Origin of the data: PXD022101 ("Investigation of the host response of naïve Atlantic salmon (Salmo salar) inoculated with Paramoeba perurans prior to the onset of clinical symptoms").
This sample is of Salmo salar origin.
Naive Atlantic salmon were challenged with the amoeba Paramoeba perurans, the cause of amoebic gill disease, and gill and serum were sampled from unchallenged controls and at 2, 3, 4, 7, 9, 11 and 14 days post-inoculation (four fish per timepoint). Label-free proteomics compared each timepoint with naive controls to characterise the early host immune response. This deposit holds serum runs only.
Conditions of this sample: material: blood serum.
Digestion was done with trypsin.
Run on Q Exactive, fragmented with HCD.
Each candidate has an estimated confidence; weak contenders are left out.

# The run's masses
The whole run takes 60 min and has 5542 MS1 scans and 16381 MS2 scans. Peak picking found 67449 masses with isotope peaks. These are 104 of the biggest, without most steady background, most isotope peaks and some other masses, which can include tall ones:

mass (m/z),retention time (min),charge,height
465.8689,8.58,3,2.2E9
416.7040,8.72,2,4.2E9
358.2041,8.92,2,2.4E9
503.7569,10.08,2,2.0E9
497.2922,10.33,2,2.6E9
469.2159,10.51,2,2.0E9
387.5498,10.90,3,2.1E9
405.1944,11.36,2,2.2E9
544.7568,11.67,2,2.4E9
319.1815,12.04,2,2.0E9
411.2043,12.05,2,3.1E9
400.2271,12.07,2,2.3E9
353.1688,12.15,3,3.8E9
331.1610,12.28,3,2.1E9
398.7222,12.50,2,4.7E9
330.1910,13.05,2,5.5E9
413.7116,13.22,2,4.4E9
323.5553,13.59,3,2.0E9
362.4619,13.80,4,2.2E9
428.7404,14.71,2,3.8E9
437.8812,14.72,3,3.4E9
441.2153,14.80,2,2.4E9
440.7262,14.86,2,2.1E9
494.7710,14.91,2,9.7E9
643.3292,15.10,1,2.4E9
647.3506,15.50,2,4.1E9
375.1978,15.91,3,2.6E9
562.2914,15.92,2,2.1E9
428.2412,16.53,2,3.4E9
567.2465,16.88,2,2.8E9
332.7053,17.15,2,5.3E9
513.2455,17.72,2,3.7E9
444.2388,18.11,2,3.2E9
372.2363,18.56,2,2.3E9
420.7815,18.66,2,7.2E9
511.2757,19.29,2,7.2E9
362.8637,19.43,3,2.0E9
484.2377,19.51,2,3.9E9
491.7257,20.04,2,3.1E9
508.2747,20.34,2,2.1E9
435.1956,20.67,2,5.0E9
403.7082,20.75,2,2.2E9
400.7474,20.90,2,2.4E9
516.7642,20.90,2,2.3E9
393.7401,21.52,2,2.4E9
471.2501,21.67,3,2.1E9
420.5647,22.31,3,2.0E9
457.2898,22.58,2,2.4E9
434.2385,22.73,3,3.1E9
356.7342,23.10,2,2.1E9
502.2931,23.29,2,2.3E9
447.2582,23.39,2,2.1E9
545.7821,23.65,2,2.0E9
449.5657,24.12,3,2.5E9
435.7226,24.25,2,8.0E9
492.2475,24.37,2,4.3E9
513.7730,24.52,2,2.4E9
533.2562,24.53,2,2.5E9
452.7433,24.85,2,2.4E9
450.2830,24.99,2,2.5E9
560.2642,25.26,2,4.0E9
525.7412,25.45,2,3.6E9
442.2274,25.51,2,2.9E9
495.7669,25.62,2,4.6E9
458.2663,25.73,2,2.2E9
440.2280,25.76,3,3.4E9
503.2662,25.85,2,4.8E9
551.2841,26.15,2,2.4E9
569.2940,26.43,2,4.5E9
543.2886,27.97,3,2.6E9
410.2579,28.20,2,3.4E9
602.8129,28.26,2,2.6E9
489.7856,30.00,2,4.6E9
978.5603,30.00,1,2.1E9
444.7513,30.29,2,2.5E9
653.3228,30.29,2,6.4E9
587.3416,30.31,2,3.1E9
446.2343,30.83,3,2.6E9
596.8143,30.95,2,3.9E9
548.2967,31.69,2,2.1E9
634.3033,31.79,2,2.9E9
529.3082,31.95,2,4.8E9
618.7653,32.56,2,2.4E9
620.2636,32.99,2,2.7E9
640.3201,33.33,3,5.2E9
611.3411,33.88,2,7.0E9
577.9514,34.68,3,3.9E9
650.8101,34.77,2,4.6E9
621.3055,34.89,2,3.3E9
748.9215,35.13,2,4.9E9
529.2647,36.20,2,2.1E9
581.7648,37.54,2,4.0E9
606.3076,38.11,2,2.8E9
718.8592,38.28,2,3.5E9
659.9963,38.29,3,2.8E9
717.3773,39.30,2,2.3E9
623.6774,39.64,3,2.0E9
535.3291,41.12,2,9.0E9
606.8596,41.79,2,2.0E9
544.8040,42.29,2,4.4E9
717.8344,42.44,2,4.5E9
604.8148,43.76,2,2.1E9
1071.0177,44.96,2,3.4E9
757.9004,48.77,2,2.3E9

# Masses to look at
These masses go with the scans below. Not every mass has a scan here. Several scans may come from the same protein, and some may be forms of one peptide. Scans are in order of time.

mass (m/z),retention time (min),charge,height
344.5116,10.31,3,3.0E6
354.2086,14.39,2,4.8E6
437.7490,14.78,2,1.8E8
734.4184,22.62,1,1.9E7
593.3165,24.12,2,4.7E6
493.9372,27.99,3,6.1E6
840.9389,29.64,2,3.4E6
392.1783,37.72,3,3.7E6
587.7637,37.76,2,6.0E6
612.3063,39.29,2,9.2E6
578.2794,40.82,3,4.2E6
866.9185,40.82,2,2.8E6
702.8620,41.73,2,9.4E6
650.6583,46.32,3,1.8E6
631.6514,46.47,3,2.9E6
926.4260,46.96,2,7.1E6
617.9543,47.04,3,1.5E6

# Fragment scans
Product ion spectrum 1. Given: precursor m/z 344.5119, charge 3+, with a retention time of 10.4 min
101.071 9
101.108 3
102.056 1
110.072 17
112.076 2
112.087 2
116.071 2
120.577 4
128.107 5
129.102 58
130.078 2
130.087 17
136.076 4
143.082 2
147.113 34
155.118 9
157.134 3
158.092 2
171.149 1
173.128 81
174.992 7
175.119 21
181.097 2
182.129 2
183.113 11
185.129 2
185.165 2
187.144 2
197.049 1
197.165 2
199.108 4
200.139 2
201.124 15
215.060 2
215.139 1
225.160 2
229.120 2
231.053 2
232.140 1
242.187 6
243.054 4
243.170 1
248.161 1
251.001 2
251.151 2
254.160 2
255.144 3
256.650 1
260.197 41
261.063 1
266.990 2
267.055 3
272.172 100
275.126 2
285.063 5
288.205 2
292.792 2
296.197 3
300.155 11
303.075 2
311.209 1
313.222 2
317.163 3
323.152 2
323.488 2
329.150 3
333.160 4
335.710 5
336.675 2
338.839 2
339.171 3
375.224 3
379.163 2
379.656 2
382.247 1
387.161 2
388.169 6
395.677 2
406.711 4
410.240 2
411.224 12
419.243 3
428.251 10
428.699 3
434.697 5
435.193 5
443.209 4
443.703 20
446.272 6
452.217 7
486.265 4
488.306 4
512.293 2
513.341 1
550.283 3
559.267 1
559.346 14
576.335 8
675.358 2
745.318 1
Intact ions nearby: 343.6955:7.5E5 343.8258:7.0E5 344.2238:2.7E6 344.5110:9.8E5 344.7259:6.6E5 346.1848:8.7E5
Plausible peptides: none found

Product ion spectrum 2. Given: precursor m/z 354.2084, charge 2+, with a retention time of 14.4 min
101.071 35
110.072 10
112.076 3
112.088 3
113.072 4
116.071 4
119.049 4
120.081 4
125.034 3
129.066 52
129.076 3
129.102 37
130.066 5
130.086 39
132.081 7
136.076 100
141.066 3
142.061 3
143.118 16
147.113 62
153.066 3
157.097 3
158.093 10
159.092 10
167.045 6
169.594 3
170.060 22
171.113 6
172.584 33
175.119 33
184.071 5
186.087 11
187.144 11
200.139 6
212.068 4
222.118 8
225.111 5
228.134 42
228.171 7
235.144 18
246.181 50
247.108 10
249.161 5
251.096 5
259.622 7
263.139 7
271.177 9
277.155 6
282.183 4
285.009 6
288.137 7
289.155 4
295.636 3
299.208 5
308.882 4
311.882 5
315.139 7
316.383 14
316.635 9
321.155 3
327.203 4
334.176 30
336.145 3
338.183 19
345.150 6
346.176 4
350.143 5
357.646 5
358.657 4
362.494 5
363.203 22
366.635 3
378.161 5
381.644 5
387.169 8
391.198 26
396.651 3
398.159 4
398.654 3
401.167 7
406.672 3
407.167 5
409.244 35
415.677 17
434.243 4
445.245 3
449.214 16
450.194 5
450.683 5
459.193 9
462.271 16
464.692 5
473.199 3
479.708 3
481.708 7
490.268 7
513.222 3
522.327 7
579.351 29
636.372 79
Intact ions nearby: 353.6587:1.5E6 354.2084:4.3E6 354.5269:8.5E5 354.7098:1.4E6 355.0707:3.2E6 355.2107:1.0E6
Plausible peptides:
- AGGLYVK, secure, 99%
Source protein: chitinase (LOC106577510, A0A1S3N6L1)
Interpreted peaks: [(147.11, "y1 +K"), (246.18, "y2 +V"), (409.24, "y3 +Y"), (522.33, "y4 +L"), (579.35, "y5 +G"), (636.37, "y6 +G"), (129.07, "b2 +AG"), (186.09, "b3 +G"), (129.10, "y1-H2O"), (130.09, "y1-NH3"), (228.17, "y2-H2O"), (101.07, "a2"), (158.09, "a3"), (143.12, "int(GL-CO)"), (171.11, "int(GL)"), (228.13, "int(GGL)"), (235.14, "int(YV-CO)"), (249.16, "int(LY-CO)"), (263.14, "int(YV)"), (277.16, "int(LY)"), (334.18, "int(GLY)"), (391.20, "int(GGLY)"), (136.08, "imm Y")]

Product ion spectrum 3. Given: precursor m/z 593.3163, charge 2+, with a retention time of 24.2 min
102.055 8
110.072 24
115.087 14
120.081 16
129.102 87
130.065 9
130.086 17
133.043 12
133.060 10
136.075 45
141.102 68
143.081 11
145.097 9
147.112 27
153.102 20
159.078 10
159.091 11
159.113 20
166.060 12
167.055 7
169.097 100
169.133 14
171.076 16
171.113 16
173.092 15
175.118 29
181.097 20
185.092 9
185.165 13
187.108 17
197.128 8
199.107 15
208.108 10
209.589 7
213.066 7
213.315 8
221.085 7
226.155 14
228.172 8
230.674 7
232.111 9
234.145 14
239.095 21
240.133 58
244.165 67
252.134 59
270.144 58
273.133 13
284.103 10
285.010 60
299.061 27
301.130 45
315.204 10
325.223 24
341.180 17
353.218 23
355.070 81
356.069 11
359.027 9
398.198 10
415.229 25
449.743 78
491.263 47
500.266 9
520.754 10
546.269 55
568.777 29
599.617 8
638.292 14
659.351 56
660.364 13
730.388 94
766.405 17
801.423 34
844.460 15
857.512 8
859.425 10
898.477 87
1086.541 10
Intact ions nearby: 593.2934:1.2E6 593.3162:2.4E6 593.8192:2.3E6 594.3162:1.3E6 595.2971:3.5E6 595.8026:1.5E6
Plausible peptides:
- VSTPAAIMGNPK, secure, 99%
Source protein: Hemoglobin subunit beta-1 (HBB1, C0H824) (or a close relative)
Interpreted peaks: [(147.11, "y1 +K"), (244.17, "y2 +P"), (415.23, "y4 +GN"), (546.27, "y5 +M"), (659.35, "y6 +I"), (730.39, "y7 +A"), (801.42, "y8 +A"), (898.48, "y9 +P"), (449.74, "y9²⁺"), (500.27, "y10²⁺ +T"), (187.11, "b2 +VS"), (129.10, "y1-H2O"), (130.09, "y1-NH3"), (226.16, "y2-H2O"), (341.18, "y3-NH3"), (398.20, "y4-NH3"), (491.26, "y10-H2O²⁺"), (169.10, "b2-H2O"), (270.14, "b3-H2O"), (159.11, "a2"), (115.09, "int(AA-CO)"), (143.08, "int(AA)"), (171.11, "int(TP-CO)"), (181.10, "int(TP-H2O)"), (199.11, "int(TP)"), (240.13, "int(PAA)"), (353.22, "int(PAAI)")]

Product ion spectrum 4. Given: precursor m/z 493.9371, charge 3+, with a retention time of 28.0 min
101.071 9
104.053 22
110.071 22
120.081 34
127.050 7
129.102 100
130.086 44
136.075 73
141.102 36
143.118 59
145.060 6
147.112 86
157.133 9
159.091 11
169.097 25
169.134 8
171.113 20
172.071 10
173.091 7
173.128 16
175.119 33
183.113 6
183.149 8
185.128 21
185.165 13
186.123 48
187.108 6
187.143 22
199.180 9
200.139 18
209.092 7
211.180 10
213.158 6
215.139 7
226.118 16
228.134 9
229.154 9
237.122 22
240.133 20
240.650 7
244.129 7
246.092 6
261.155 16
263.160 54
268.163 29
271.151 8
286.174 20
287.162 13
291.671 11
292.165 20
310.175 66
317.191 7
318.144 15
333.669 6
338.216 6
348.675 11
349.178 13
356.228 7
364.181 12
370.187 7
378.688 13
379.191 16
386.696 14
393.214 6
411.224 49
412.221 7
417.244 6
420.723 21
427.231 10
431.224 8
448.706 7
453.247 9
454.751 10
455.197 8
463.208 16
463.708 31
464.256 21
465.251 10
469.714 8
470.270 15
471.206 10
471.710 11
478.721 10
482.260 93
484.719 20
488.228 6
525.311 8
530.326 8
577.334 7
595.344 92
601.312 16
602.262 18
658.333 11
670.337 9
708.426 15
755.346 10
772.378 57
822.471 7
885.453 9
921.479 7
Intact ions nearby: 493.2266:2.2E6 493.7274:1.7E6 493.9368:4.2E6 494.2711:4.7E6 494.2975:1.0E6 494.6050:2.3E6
Plausible peptides:
- AVK[Carbamidomethyl]NMGNILATYK, uncertain, 55%
- [Carbamidomethyl]-AVKNMGNILATYK, outside chance, 20%
- anything else, outside chance, 25%
Source protein: Hemoglobin subunit beta-1 (HBB1, C0H824) (or a close relative), if the peptide is right
Interpreted peaks, assuming the first: [(147.11, "y1 +K"), (310.18, "y2 +Y"), (411.22, "y3 +T"), (482.26, "y4 +A"), (595.34, "y5 +L"), (708.43, "y6 +I"), (822.47, "y7 +N"), (171.11, "b2 +AV"), (356.23, "b3 +K[Carbamidomethyl]"), (470.27, "b4 +N"), (601.31, "b5 +M"), (658.33, "b6 +G"), (772.38, "b7 +N"), (386.70, "b7²⁺"), (885.45, "b8 +I"), (129.10, "y1-H2O"), (130.09, "y1-NH3"), (292.17, "y2-H2O"), (393.21, "y3-H2O"), (577.33, "y5-H2O"), (338.22, "b3-H2O"), (453.25, "b4-NH3"), (755.35, "b7-NH3"), (143.12, "a2"), (157.13, "int(LA-CO)"), (172.07, "int(GN)"), (173.09, "int(AT)"), (185.13, "int(LA)"), (200.14, "int(NI-CO)"), (228.13, "int(NI)"), (246.09, "int(NM)"), (268.16, "int(LAT-H2O)"), (286.17, "int(LAT)"), (488.23, "int(K[Carbamidomethyl]NMG)"), (104.05, "imm M"), (136.08, "imm Y")]

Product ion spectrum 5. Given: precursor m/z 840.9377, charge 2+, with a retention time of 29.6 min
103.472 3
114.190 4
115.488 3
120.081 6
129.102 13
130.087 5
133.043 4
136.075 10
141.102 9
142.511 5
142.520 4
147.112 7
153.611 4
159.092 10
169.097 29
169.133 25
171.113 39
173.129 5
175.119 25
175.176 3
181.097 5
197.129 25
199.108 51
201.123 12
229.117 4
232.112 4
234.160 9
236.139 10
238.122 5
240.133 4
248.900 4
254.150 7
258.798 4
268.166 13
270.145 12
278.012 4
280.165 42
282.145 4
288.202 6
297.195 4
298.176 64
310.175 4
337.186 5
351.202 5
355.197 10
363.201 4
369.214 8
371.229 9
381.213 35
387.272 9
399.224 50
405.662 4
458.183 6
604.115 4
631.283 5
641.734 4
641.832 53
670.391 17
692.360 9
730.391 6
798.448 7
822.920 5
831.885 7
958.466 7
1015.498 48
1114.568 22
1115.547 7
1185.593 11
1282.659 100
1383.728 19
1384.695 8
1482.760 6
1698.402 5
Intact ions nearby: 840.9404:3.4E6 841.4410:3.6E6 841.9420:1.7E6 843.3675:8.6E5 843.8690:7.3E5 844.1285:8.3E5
Plausible peptides:
- TPVTPAVGC[Carbamidomethyl]QGPEVLR, secure, 99%
Source protein: Fetuin-B isoform X1 (si:ch211-284e20.8, A0A1S3KKG9)
Interpreted peaks: [(175.12, "y1 +R"), (288.20, "y2 +L"), (387.27, "y3 +V"), (670.39, "y6 +GPE"), (798.45, "y7 +Q"), (1015.50, "y9 +GC[Carbamidomethyl]"), (1114.57, "y10 +V"), (1185.59, "y11 +A"), (1282.66, "y12 +P"), (641.83, "y12²⁺"), (692.36, "y13²⁺ +T"), (1482.76, "y14 +V"), (199.11, "b2 +TP"), (298.18, "b3 +V"), (399.22, "b4 +T"), (181.10, "b2-H2O"), (280.17, "b3-H2O"), (381.21, "b4-H2O"), (171.11, "a2"), (371.23, "a4"), (141.10, "int(PA-CO)"), (169.10, "int(PA)"), (169.13, "int(PV-CO)"), (173.13, "int(VT-CO)"), (197.13, "int(PV)"), (201.12, "int(VT)"), (229.12, "int(EV)"), (268.17, "int(PAV)"), (270.15, "int(TPA)"), (369.21, "int(VTPA)"), (133.04, "imm C(cam)")]

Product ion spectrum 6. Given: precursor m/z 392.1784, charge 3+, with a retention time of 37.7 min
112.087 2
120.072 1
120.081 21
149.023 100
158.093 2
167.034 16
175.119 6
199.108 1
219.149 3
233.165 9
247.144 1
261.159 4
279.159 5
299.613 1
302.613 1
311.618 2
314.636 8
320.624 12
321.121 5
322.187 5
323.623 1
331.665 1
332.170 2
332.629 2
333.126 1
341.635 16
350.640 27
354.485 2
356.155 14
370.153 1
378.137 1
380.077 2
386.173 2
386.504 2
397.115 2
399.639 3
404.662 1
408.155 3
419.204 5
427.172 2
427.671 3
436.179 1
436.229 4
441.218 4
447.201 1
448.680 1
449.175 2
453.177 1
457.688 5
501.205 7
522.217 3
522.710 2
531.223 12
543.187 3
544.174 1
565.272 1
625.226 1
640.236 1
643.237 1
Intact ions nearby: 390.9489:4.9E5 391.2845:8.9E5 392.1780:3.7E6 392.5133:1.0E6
Plausible peptides:
- LFVDPENFR, carrying a calcium ion in place of two protons (+37.947 Da) at an undetermined site, probable, 90%
Source protein: a variant or close relative of Hemoglobin subunit beta-1 (HBB1, C0H824)
Interpreted peaks: [(175.12, "y1 +R"), (322.19, "y2 +F"), (436.23, "y3 +N"), (350.64, "y5²⁺ +PE[Cation:Ca]"), (408.16, "y6²⁺ +D"), (457.69, "y7²⁺ +V"), (531.22, "y8²⁺ +F"), (354.49, "y8³⁺"), (261.16, "b2 +LF"), (158.09, "y1-NH3"), (419.20, "y3-NH3"), (341.64, "y5-H2O²⁺"), (399.64, "y6-NH3²⁺"), (448.68, "y7-H2O²⁺"), (449.18, "y7-NH3²⁺"), (522.22, "y8-H2O²⁺"), (522.71, "y8-NH3²⁺"), (233.17, "a2"), (386.17, "precursor-H2O³⁺"), (386.50, "precursor-NH3³⁺"), (380.08, "int(DPE[Cation:Ca])"), (112.09, "imm R-NH3"), (120.08, "imm F")]

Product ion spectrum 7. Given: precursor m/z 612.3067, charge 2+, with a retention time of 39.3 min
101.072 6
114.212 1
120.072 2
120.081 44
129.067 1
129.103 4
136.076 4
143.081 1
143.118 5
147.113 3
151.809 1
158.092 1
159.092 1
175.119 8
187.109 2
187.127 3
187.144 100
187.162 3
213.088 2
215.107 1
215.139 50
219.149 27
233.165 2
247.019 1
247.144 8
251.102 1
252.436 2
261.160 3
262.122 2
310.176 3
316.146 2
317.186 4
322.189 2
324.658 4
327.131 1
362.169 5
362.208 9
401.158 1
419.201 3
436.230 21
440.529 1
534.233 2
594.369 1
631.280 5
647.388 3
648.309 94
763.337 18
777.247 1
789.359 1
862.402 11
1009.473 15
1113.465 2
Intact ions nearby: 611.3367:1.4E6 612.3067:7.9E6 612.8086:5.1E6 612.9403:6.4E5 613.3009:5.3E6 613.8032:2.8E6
Plausible peptides:
- TLFVDPDNFR, secure, 99%
Source protein: Hemoglobin subunit beta-1 (HBB1, C0H824) (or a close relative)
Interpreted peaks: [(175.12, "y1 +R"), (322.19, "y2 +F"), (436.23, "y3 +N"), (648.31, "y5 +PD"), (324.66, "y5²⁺"), (763.34, "y6 +D"), (862.40, "y7 +V"), (1009.47, "y8 +F"), (215.14, "b2 +TL"), (362.21, "b3 +F"), (158.09, "y1-NH3"), (419.20, "y3-NH3"), (534.23, "y4-NH3"), (631.28, "y5-NH3"), (316.15, "y5-NH3²⁺"), (187.14, "a2"), (213.09, "int(DP)"), (219.15, "int(FV-CO)"), (233.17, "int(LF-CO)"), (247.14, "int(FV)"), (261.16, "int(LF)"), (327.13, "int(PDN)"), (362.17, "int(FVD)"), (120.08, "imm F")]

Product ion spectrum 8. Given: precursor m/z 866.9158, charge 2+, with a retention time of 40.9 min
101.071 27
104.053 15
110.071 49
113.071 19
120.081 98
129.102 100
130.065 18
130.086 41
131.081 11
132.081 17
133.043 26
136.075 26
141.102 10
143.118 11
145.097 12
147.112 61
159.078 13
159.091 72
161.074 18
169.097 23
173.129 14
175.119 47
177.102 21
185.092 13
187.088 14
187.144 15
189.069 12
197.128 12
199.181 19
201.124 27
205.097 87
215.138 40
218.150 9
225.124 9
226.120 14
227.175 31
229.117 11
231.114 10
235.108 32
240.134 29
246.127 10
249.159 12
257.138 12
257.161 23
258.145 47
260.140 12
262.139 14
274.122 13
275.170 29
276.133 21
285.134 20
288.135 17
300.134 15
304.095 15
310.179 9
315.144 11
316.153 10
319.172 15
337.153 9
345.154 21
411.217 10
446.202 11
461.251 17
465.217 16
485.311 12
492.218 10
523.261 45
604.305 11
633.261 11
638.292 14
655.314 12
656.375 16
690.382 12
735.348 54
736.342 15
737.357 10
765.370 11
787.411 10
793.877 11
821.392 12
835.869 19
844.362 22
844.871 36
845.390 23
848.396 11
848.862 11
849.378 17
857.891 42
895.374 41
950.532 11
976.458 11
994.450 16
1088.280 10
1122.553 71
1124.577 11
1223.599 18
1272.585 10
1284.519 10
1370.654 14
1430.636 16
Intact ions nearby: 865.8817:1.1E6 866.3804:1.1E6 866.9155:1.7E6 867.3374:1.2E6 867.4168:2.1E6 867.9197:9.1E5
Plausible peptides:
- FGASFTPEIQATWQK + a sodium ion in place of a proton (+21.982 Da) (site open), probable, 90%
Source protein: Hemoglobin subunit beta-1 (HBB1, C0H824) (or a close relative)
Interpreted peaks: [(147.11, "y1 +K"), (275.17, "y2 +Q"), (461.25, "y3 +W"), (1122.55, "y9"), (1223.60, "y10 +T"), (205.10, "b2 +FG"), (276.13, "b3 +A"), (1272.59, "b12"), (129.10, "y1-H2O"), (130.09, "y1-NH3"), (257.16, "y2-H2O"), (258.15, "y2-NH3"), (187.09, "b2-H2O"), (345.15, "b4-H2O"), (492.22, "b5-H2O"), (177.10, "a2"), (101.07, "imm Q"), (120.08, "imm F"), (159.09, "imm W")]

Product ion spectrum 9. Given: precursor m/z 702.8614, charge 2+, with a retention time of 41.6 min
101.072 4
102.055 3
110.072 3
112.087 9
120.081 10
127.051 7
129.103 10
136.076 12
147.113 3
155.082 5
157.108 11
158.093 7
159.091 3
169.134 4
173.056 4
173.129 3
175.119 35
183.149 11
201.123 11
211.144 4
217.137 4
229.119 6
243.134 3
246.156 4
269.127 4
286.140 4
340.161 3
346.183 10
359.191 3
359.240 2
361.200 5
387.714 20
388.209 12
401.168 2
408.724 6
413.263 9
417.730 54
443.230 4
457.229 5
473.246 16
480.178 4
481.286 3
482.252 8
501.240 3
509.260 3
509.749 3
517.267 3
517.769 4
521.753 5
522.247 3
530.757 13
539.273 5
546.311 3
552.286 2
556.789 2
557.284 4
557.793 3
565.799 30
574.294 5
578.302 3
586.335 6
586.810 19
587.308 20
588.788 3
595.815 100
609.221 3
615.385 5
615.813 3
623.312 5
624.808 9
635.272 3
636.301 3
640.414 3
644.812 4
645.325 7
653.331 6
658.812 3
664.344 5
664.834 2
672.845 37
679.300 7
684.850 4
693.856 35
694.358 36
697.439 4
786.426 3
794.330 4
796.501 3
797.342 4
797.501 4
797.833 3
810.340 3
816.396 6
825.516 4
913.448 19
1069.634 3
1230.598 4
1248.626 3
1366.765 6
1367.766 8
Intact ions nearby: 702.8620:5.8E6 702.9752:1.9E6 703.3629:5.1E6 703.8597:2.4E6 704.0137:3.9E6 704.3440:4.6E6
Plausible peptides: no reliable match

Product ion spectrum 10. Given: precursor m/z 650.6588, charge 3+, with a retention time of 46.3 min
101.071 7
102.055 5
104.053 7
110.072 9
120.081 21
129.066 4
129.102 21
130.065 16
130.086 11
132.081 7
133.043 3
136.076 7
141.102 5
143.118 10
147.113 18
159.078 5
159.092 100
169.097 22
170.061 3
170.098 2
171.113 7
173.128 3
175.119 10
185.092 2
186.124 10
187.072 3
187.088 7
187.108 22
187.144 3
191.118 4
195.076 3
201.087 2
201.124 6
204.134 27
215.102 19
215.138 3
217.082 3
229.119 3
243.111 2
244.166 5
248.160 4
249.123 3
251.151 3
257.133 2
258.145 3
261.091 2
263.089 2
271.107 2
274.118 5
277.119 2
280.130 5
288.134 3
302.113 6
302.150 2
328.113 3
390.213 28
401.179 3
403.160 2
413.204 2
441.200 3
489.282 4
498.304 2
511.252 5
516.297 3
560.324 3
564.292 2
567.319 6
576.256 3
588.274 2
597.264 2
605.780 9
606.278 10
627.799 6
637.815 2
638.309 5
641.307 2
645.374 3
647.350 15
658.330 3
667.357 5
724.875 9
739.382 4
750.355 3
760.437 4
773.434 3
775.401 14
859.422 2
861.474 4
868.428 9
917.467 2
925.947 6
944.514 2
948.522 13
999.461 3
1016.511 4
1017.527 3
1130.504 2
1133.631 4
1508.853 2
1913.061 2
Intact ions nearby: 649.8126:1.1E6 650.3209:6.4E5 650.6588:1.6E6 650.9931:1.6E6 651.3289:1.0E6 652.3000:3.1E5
Plausible peptides:
- VDWTDAEK[Carbamidomethyl]STISAVWGK, probable, 90%
Source protein: Hemoglobin subunit beta-1 (HBB1, C0H824) (or a close relative)
Interpreted peaks: [(147.11, "y1 +K"), (204.13, "y2 +G"), (390.21, "y3 +W"), (489.28, "y4 +V"), (560.32, "y5 +A"), (647.35, "y6 +S"), (760.44, "y7 +I"), (861.47, "y8 +T"), (948.52, "y9 +S"), (1133.63, "y10 +K[Carbamidomethyl]"), (567.32, "y10²⁺"), (667.36, "y12²⁺ +AE"), (724.88, "y13²⁺ +D"), (775.40, "y14²⁺ +T"), (868.43, "y15²⁺ +W"), (925.95, "y16²⁺ +D"), (215.10, "b2 +VD"), (401.18, "b3 +W"), (129.10, "y1-H2O"), (130.09, "y1-NH3"), (186.12, "y2-H2O"), (859.42, "y15-H2O²⁺"), (187.11, "a2"), (143.12, "int(AV-CO)"), (171.11, "int(AV)"), (173.13, "int(IS-CO)"), (187.07, "int(DA)"), (187.14, "int(TI-CO)"), (201.09, "int(AE)"), (201.12, "int(IS)"), (215.14, "int(TI)"), (217.08, "int(TD)"), (258.15, "int(SAV)"), (274.12, "int(DW-CO)"), (288.13, "int(WT)"), (302.11, "int(DW)"), (403.16, "int(DWT)"), (102.06, "imm E"), (159.09, "imm W")]

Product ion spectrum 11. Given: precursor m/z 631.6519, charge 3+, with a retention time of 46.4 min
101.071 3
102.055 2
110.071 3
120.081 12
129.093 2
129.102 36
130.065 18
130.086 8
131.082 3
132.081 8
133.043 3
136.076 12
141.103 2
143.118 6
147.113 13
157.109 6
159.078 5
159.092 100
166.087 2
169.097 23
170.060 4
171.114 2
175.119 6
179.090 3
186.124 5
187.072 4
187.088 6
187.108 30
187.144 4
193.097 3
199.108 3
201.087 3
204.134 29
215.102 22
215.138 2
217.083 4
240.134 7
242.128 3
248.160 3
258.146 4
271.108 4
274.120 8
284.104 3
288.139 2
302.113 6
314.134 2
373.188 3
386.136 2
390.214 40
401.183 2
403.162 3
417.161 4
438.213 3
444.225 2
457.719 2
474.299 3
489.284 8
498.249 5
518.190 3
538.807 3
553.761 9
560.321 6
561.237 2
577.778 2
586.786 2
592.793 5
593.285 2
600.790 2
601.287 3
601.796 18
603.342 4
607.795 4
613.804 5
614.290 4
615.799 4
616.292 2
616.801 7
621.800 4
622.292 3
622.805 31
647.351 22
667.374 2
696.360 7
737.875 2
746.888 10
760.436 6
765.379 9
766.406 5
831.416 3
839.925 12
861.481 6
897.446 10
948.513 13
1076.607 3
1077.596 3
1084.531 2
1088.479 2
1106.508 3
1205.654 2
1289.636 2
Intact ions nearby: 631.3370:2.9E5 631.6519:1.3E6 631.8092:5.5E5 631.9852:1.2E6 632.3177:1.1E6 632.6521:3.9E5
Compared with scan 10, the neutral mass is about 57.02 Da lighter. The peaks in common include scan 10's y2, y3, y4, y5, y6, y7, y8 and y9. Shifted by that mass, divided by the ion's charge: scan 10's y10 to 1076.61, y10²⁺ to 538.81, y13²⁺ to 696.36, y14²⁺ to 746.89, y15²⁺ to 839.93.
Plausible peptides:
- VDWTDAEKSTISAVWGK, secure, 99%
Source protein: Hemoglobin subunit beta-1 (HBB1, C0H824) (or a close relative)
Interpreted peaks: [(147.11, "y1 +K"), (204.13, "y2 +G"), (390.21, "y3 +W"), (489.28, "y4 +V"), (560.32, "y5 +A"), (647.35, "y6 +S"), (760.44, "y7 +I"), (861.48, "y8 +T"), (948.51, "y9 +S"), (1076.61, "y10 +K"), (538.81, "y10²⁺"), (1205.65, "y11 +E"), (696.36, "y13²⁺ +DA"), (746.89, "y14²⁺ +T"), (839.93, "y15²⁺ +W"), (897.45, "y16²⁺ +D"), (215.10, "b2 +VD"), (401.18, "b3 +W"), (129.10, "y1-H2O"), (130.09, "y1-NH3"), (186.12, "y2-H2O"), (737.88, "y14-H2O²⁺"), (831.42, "y15-NH3²⁺"), (187.11, "a2"), (373.19, "a3"), (131.08, "int(SA-CO)"), (143.12, "int(AV-CO)"), (159.08, "int(SA)"), (171.11, "int(AV)"), (187.07, "int(DA)"), (187.14, "int(TI-CO)"), (201.09, "int(AE)"), (215.14, "int(TI)"), (217.08, "int(TD)"), (240.13, "int(EK-H2O)"), (258.15, "int(EK)"), (274.12, "int(DW-CO)"), (302.11, "int(DW)"), (403.16, "int(DWT)"), (417.16, "int(TDAE)"), (444.23, "int(SAVW)"), (518.19, "int(DWTD)"), (102.06, "imm E"), (159.09, "imm W")]

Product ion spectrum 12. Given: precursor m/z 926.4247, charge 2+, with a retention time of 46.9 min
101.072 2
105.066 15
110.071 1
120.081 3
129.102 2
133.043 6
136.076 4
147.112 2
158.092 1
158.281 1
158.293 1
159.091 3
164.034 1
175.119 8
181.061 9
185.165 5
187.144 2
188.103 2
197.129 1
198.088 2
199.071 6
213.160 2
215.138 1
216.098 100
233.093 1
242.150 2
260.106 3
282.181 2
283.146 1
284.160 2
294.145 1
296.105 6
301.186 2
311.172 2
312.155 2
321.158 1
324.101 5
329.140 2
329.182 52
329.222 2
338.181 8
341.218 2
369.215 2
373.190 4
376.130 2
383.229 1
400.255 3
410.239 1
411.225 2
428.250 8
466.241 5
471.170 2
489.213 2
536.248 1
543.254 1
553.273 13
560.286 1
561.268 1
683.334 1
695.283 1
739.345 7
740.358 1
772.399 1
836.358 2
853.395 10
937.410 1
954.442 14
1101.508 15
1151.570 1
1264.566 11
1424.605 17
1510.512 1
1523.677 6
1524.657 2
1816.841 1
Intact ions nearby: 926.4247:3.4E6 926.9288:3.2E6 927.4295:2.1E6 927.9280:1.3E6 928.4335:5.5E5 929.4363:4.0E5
Plausible peptides:
- SQLVC[Carbamidomethyl]YFTNWSQYR, secure, 99%
Source protein: chitinase (LOC106577510, A0A1S3N6L1)
Interpreted peaks: [(175.12, "y1 +R"), (338.18, "y2 +Y"), (466.24, "y3 +Q"), (553.27, "y4 +S"), (739.35, "y5 +W"), (853.40, "y6 +N"), (954.44, "y7 +T"), (1101.51, "y8 +F"), (1264.57, "y9 +Y"), (1424.61, "y10 +C[Carbamidomethyl]"), (1523.68, "y11 +V"), (216.10, "b2 +SQ"), (329.18, "b3 +L"), (428.25, "b4 +V"), (158.09, "y1-NH3"), (321.16, "y2-NH3"), (536.25, "y4-NH3"), (937.41, "y7-NH3"), (198.09, "b2-H2O"), (199.07, "b2-NH3"), (311.17, "b3-H2O"), (312.16, "b3-NH3"), (410.24, "b4-H2O"), (411.23, "b4-NH3"), (188.10, "a2"), (301.19, "a3"), (400.26, "a4"), (185.17, "int(LV-CO)"), (213.16, "int(LV)"), (242.15, "int(QL)"), (260.11, "int(VC[Carbamidomethyl])"), (296.11, "int(C[Carbamidomethyl]Y-CO)"), (324.10, "int(C[Carbamidomethyl]Y)"), (341.22, "int(QLV)"), (373.19, "int(LVC[Carbamidomethyl])"), (471.17, "int(C[Carbamidomethyl]YF)"), (101.07, "imm Q"), (120.08, "imm F"), (133.04, "imm C(cam)"), (136.08, "imm Y"), (159.09, "imm W")]

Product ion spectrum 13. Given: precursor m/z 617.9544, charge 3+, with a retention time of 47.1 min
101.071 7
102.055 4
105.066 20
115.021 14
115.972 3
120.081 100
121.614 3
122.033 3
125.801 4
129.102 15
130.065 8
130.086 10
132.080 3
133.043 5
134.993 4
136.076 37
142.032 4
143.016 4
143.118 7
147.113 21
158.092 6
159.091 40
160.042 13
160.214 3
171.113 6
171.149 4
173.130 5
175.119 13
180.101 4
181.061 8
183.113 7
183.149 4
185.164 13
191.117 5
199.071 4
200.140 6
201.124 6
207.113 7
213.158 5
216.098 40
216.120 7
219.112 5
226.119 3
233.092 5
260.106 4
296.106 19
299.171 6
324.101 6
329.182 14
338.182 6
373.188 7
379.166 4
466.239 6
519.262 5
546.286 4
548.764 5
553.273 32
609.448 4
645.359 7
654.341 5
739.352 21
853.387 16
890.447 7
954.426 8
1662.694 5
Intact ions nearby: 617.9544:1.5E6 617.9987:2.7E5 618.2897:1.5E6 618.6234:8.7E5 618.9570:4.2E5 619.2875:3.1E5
Same neutral mass as scan 12, at another charge and at about the same time. Shared peaks include that scan's b2, b3, y1, y2, y3, y4, y5 and y6.
Plausible peptides:
- SQLVC[Carbamidomethyl]YFTNWSQYR, secure, 99%
Source protein: chitinase (LOC106577510, A0A1S3N6L1)
Interpreted peaks: [(175.12, "y1 +R"), (338.18, "y2 +Y"), (466.24, "y3 +Q"), (553.27, "y4 +S"), (739.35, "y5 +W"), (853.39, "y6 +N"), (216.10, "b2 +SQ"), (329.18, "b3 +L"), (158.09, "y1-NH3"), (199.07, "b2-NH3"), (185.16, "int(LV-CO)"), (213.16, "int(LV)"), (260.11, "int(VC[Carbamidomethyl])"), (296.11, "int(C[Carbamidomethyl]Y-CO)"), (324.10, "int(C[Carbamidomethyl]Y)"), (373.19, "int(LVC[Carbamidomethyl])"), (101.07, "imm Q"), (120.08, "imm F"), (133.04, "imm C(cam)"), (136.08, "imm Y"), (159.09, "imm W")]

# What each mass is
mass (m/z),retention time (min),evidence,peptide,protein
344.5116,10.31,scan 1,not assigned,-
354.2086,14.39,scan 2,AGGLYVK,chitinase (A0A1S3N6L1)
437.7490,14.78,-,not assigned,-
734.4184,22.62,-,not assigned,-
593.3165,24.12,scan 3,VSTPAAIMGNPK,HBB1 (or a close relative)
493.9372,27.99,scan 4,AVK[Carbamidomethyl]NMGNILATYK (uncertain),"HBB1 (or a close relative), if the peptide is right"
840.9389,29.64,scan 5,TPVTPAVGC[Carbamidomethyl]QGPEVLR,si:ch211-284e20.8
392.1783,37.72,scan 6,LFVDPENFR with a calcium ion in place of two protons (+37.947 Da) (unlocalised),a variant or close relative of HBB1
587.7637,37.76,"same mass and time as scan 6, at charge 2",LFVDPENFR with a calcium ion in place of two protons (+37.947 Da) (unlocalised),a variant or close relative of HBB1
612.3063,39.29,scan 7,TLFVDPDNFR,HBB1 (or a close relative)
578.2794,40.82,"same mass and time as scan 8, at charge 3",FGASFTPEIQATWQK with a sodium ion in place of a proton (+21.982 Da); the site is not settled,HBB1 (or a close relative)
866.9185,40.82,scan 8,"FGASFTPEIQATWQK, carrying a sodium ion in place of a proton (+21.982 Da) at an undetermined site",HBB1 (or a close relative)
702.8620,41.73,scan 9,not assigned,-
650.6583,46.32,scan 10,VDWTDAEK[Carbamidomethyl]STISAVWGK,HBB1 (or a close relative)
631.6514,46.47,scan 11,VDWTDAEKSTISAVWGK,HBB1 (or a close relative)
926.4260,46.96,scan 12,SQLVC[Carbamidomethyl]YFTNWSQYR,chitinase (A0A1S3N6L1)
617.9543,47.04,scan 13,SQLVC[Carbamidomethyl]YFTNWSQYR,chitinase (A0A1S3N6L1)

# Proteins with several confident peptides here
- Scans 2, 12 and 13: 2 peptides of chitinase (LOC106577510, A0A1S3N6L1). These scans cover residues 21-34 and 429-435 of its 471 residues.
- Scans 3, 6, 7, 8, 10 and 11: 5 peptides of Hemoglobin subunit beta-1 (HBB1, C0H824) or of its close relatives. Scan 4 may belong here too.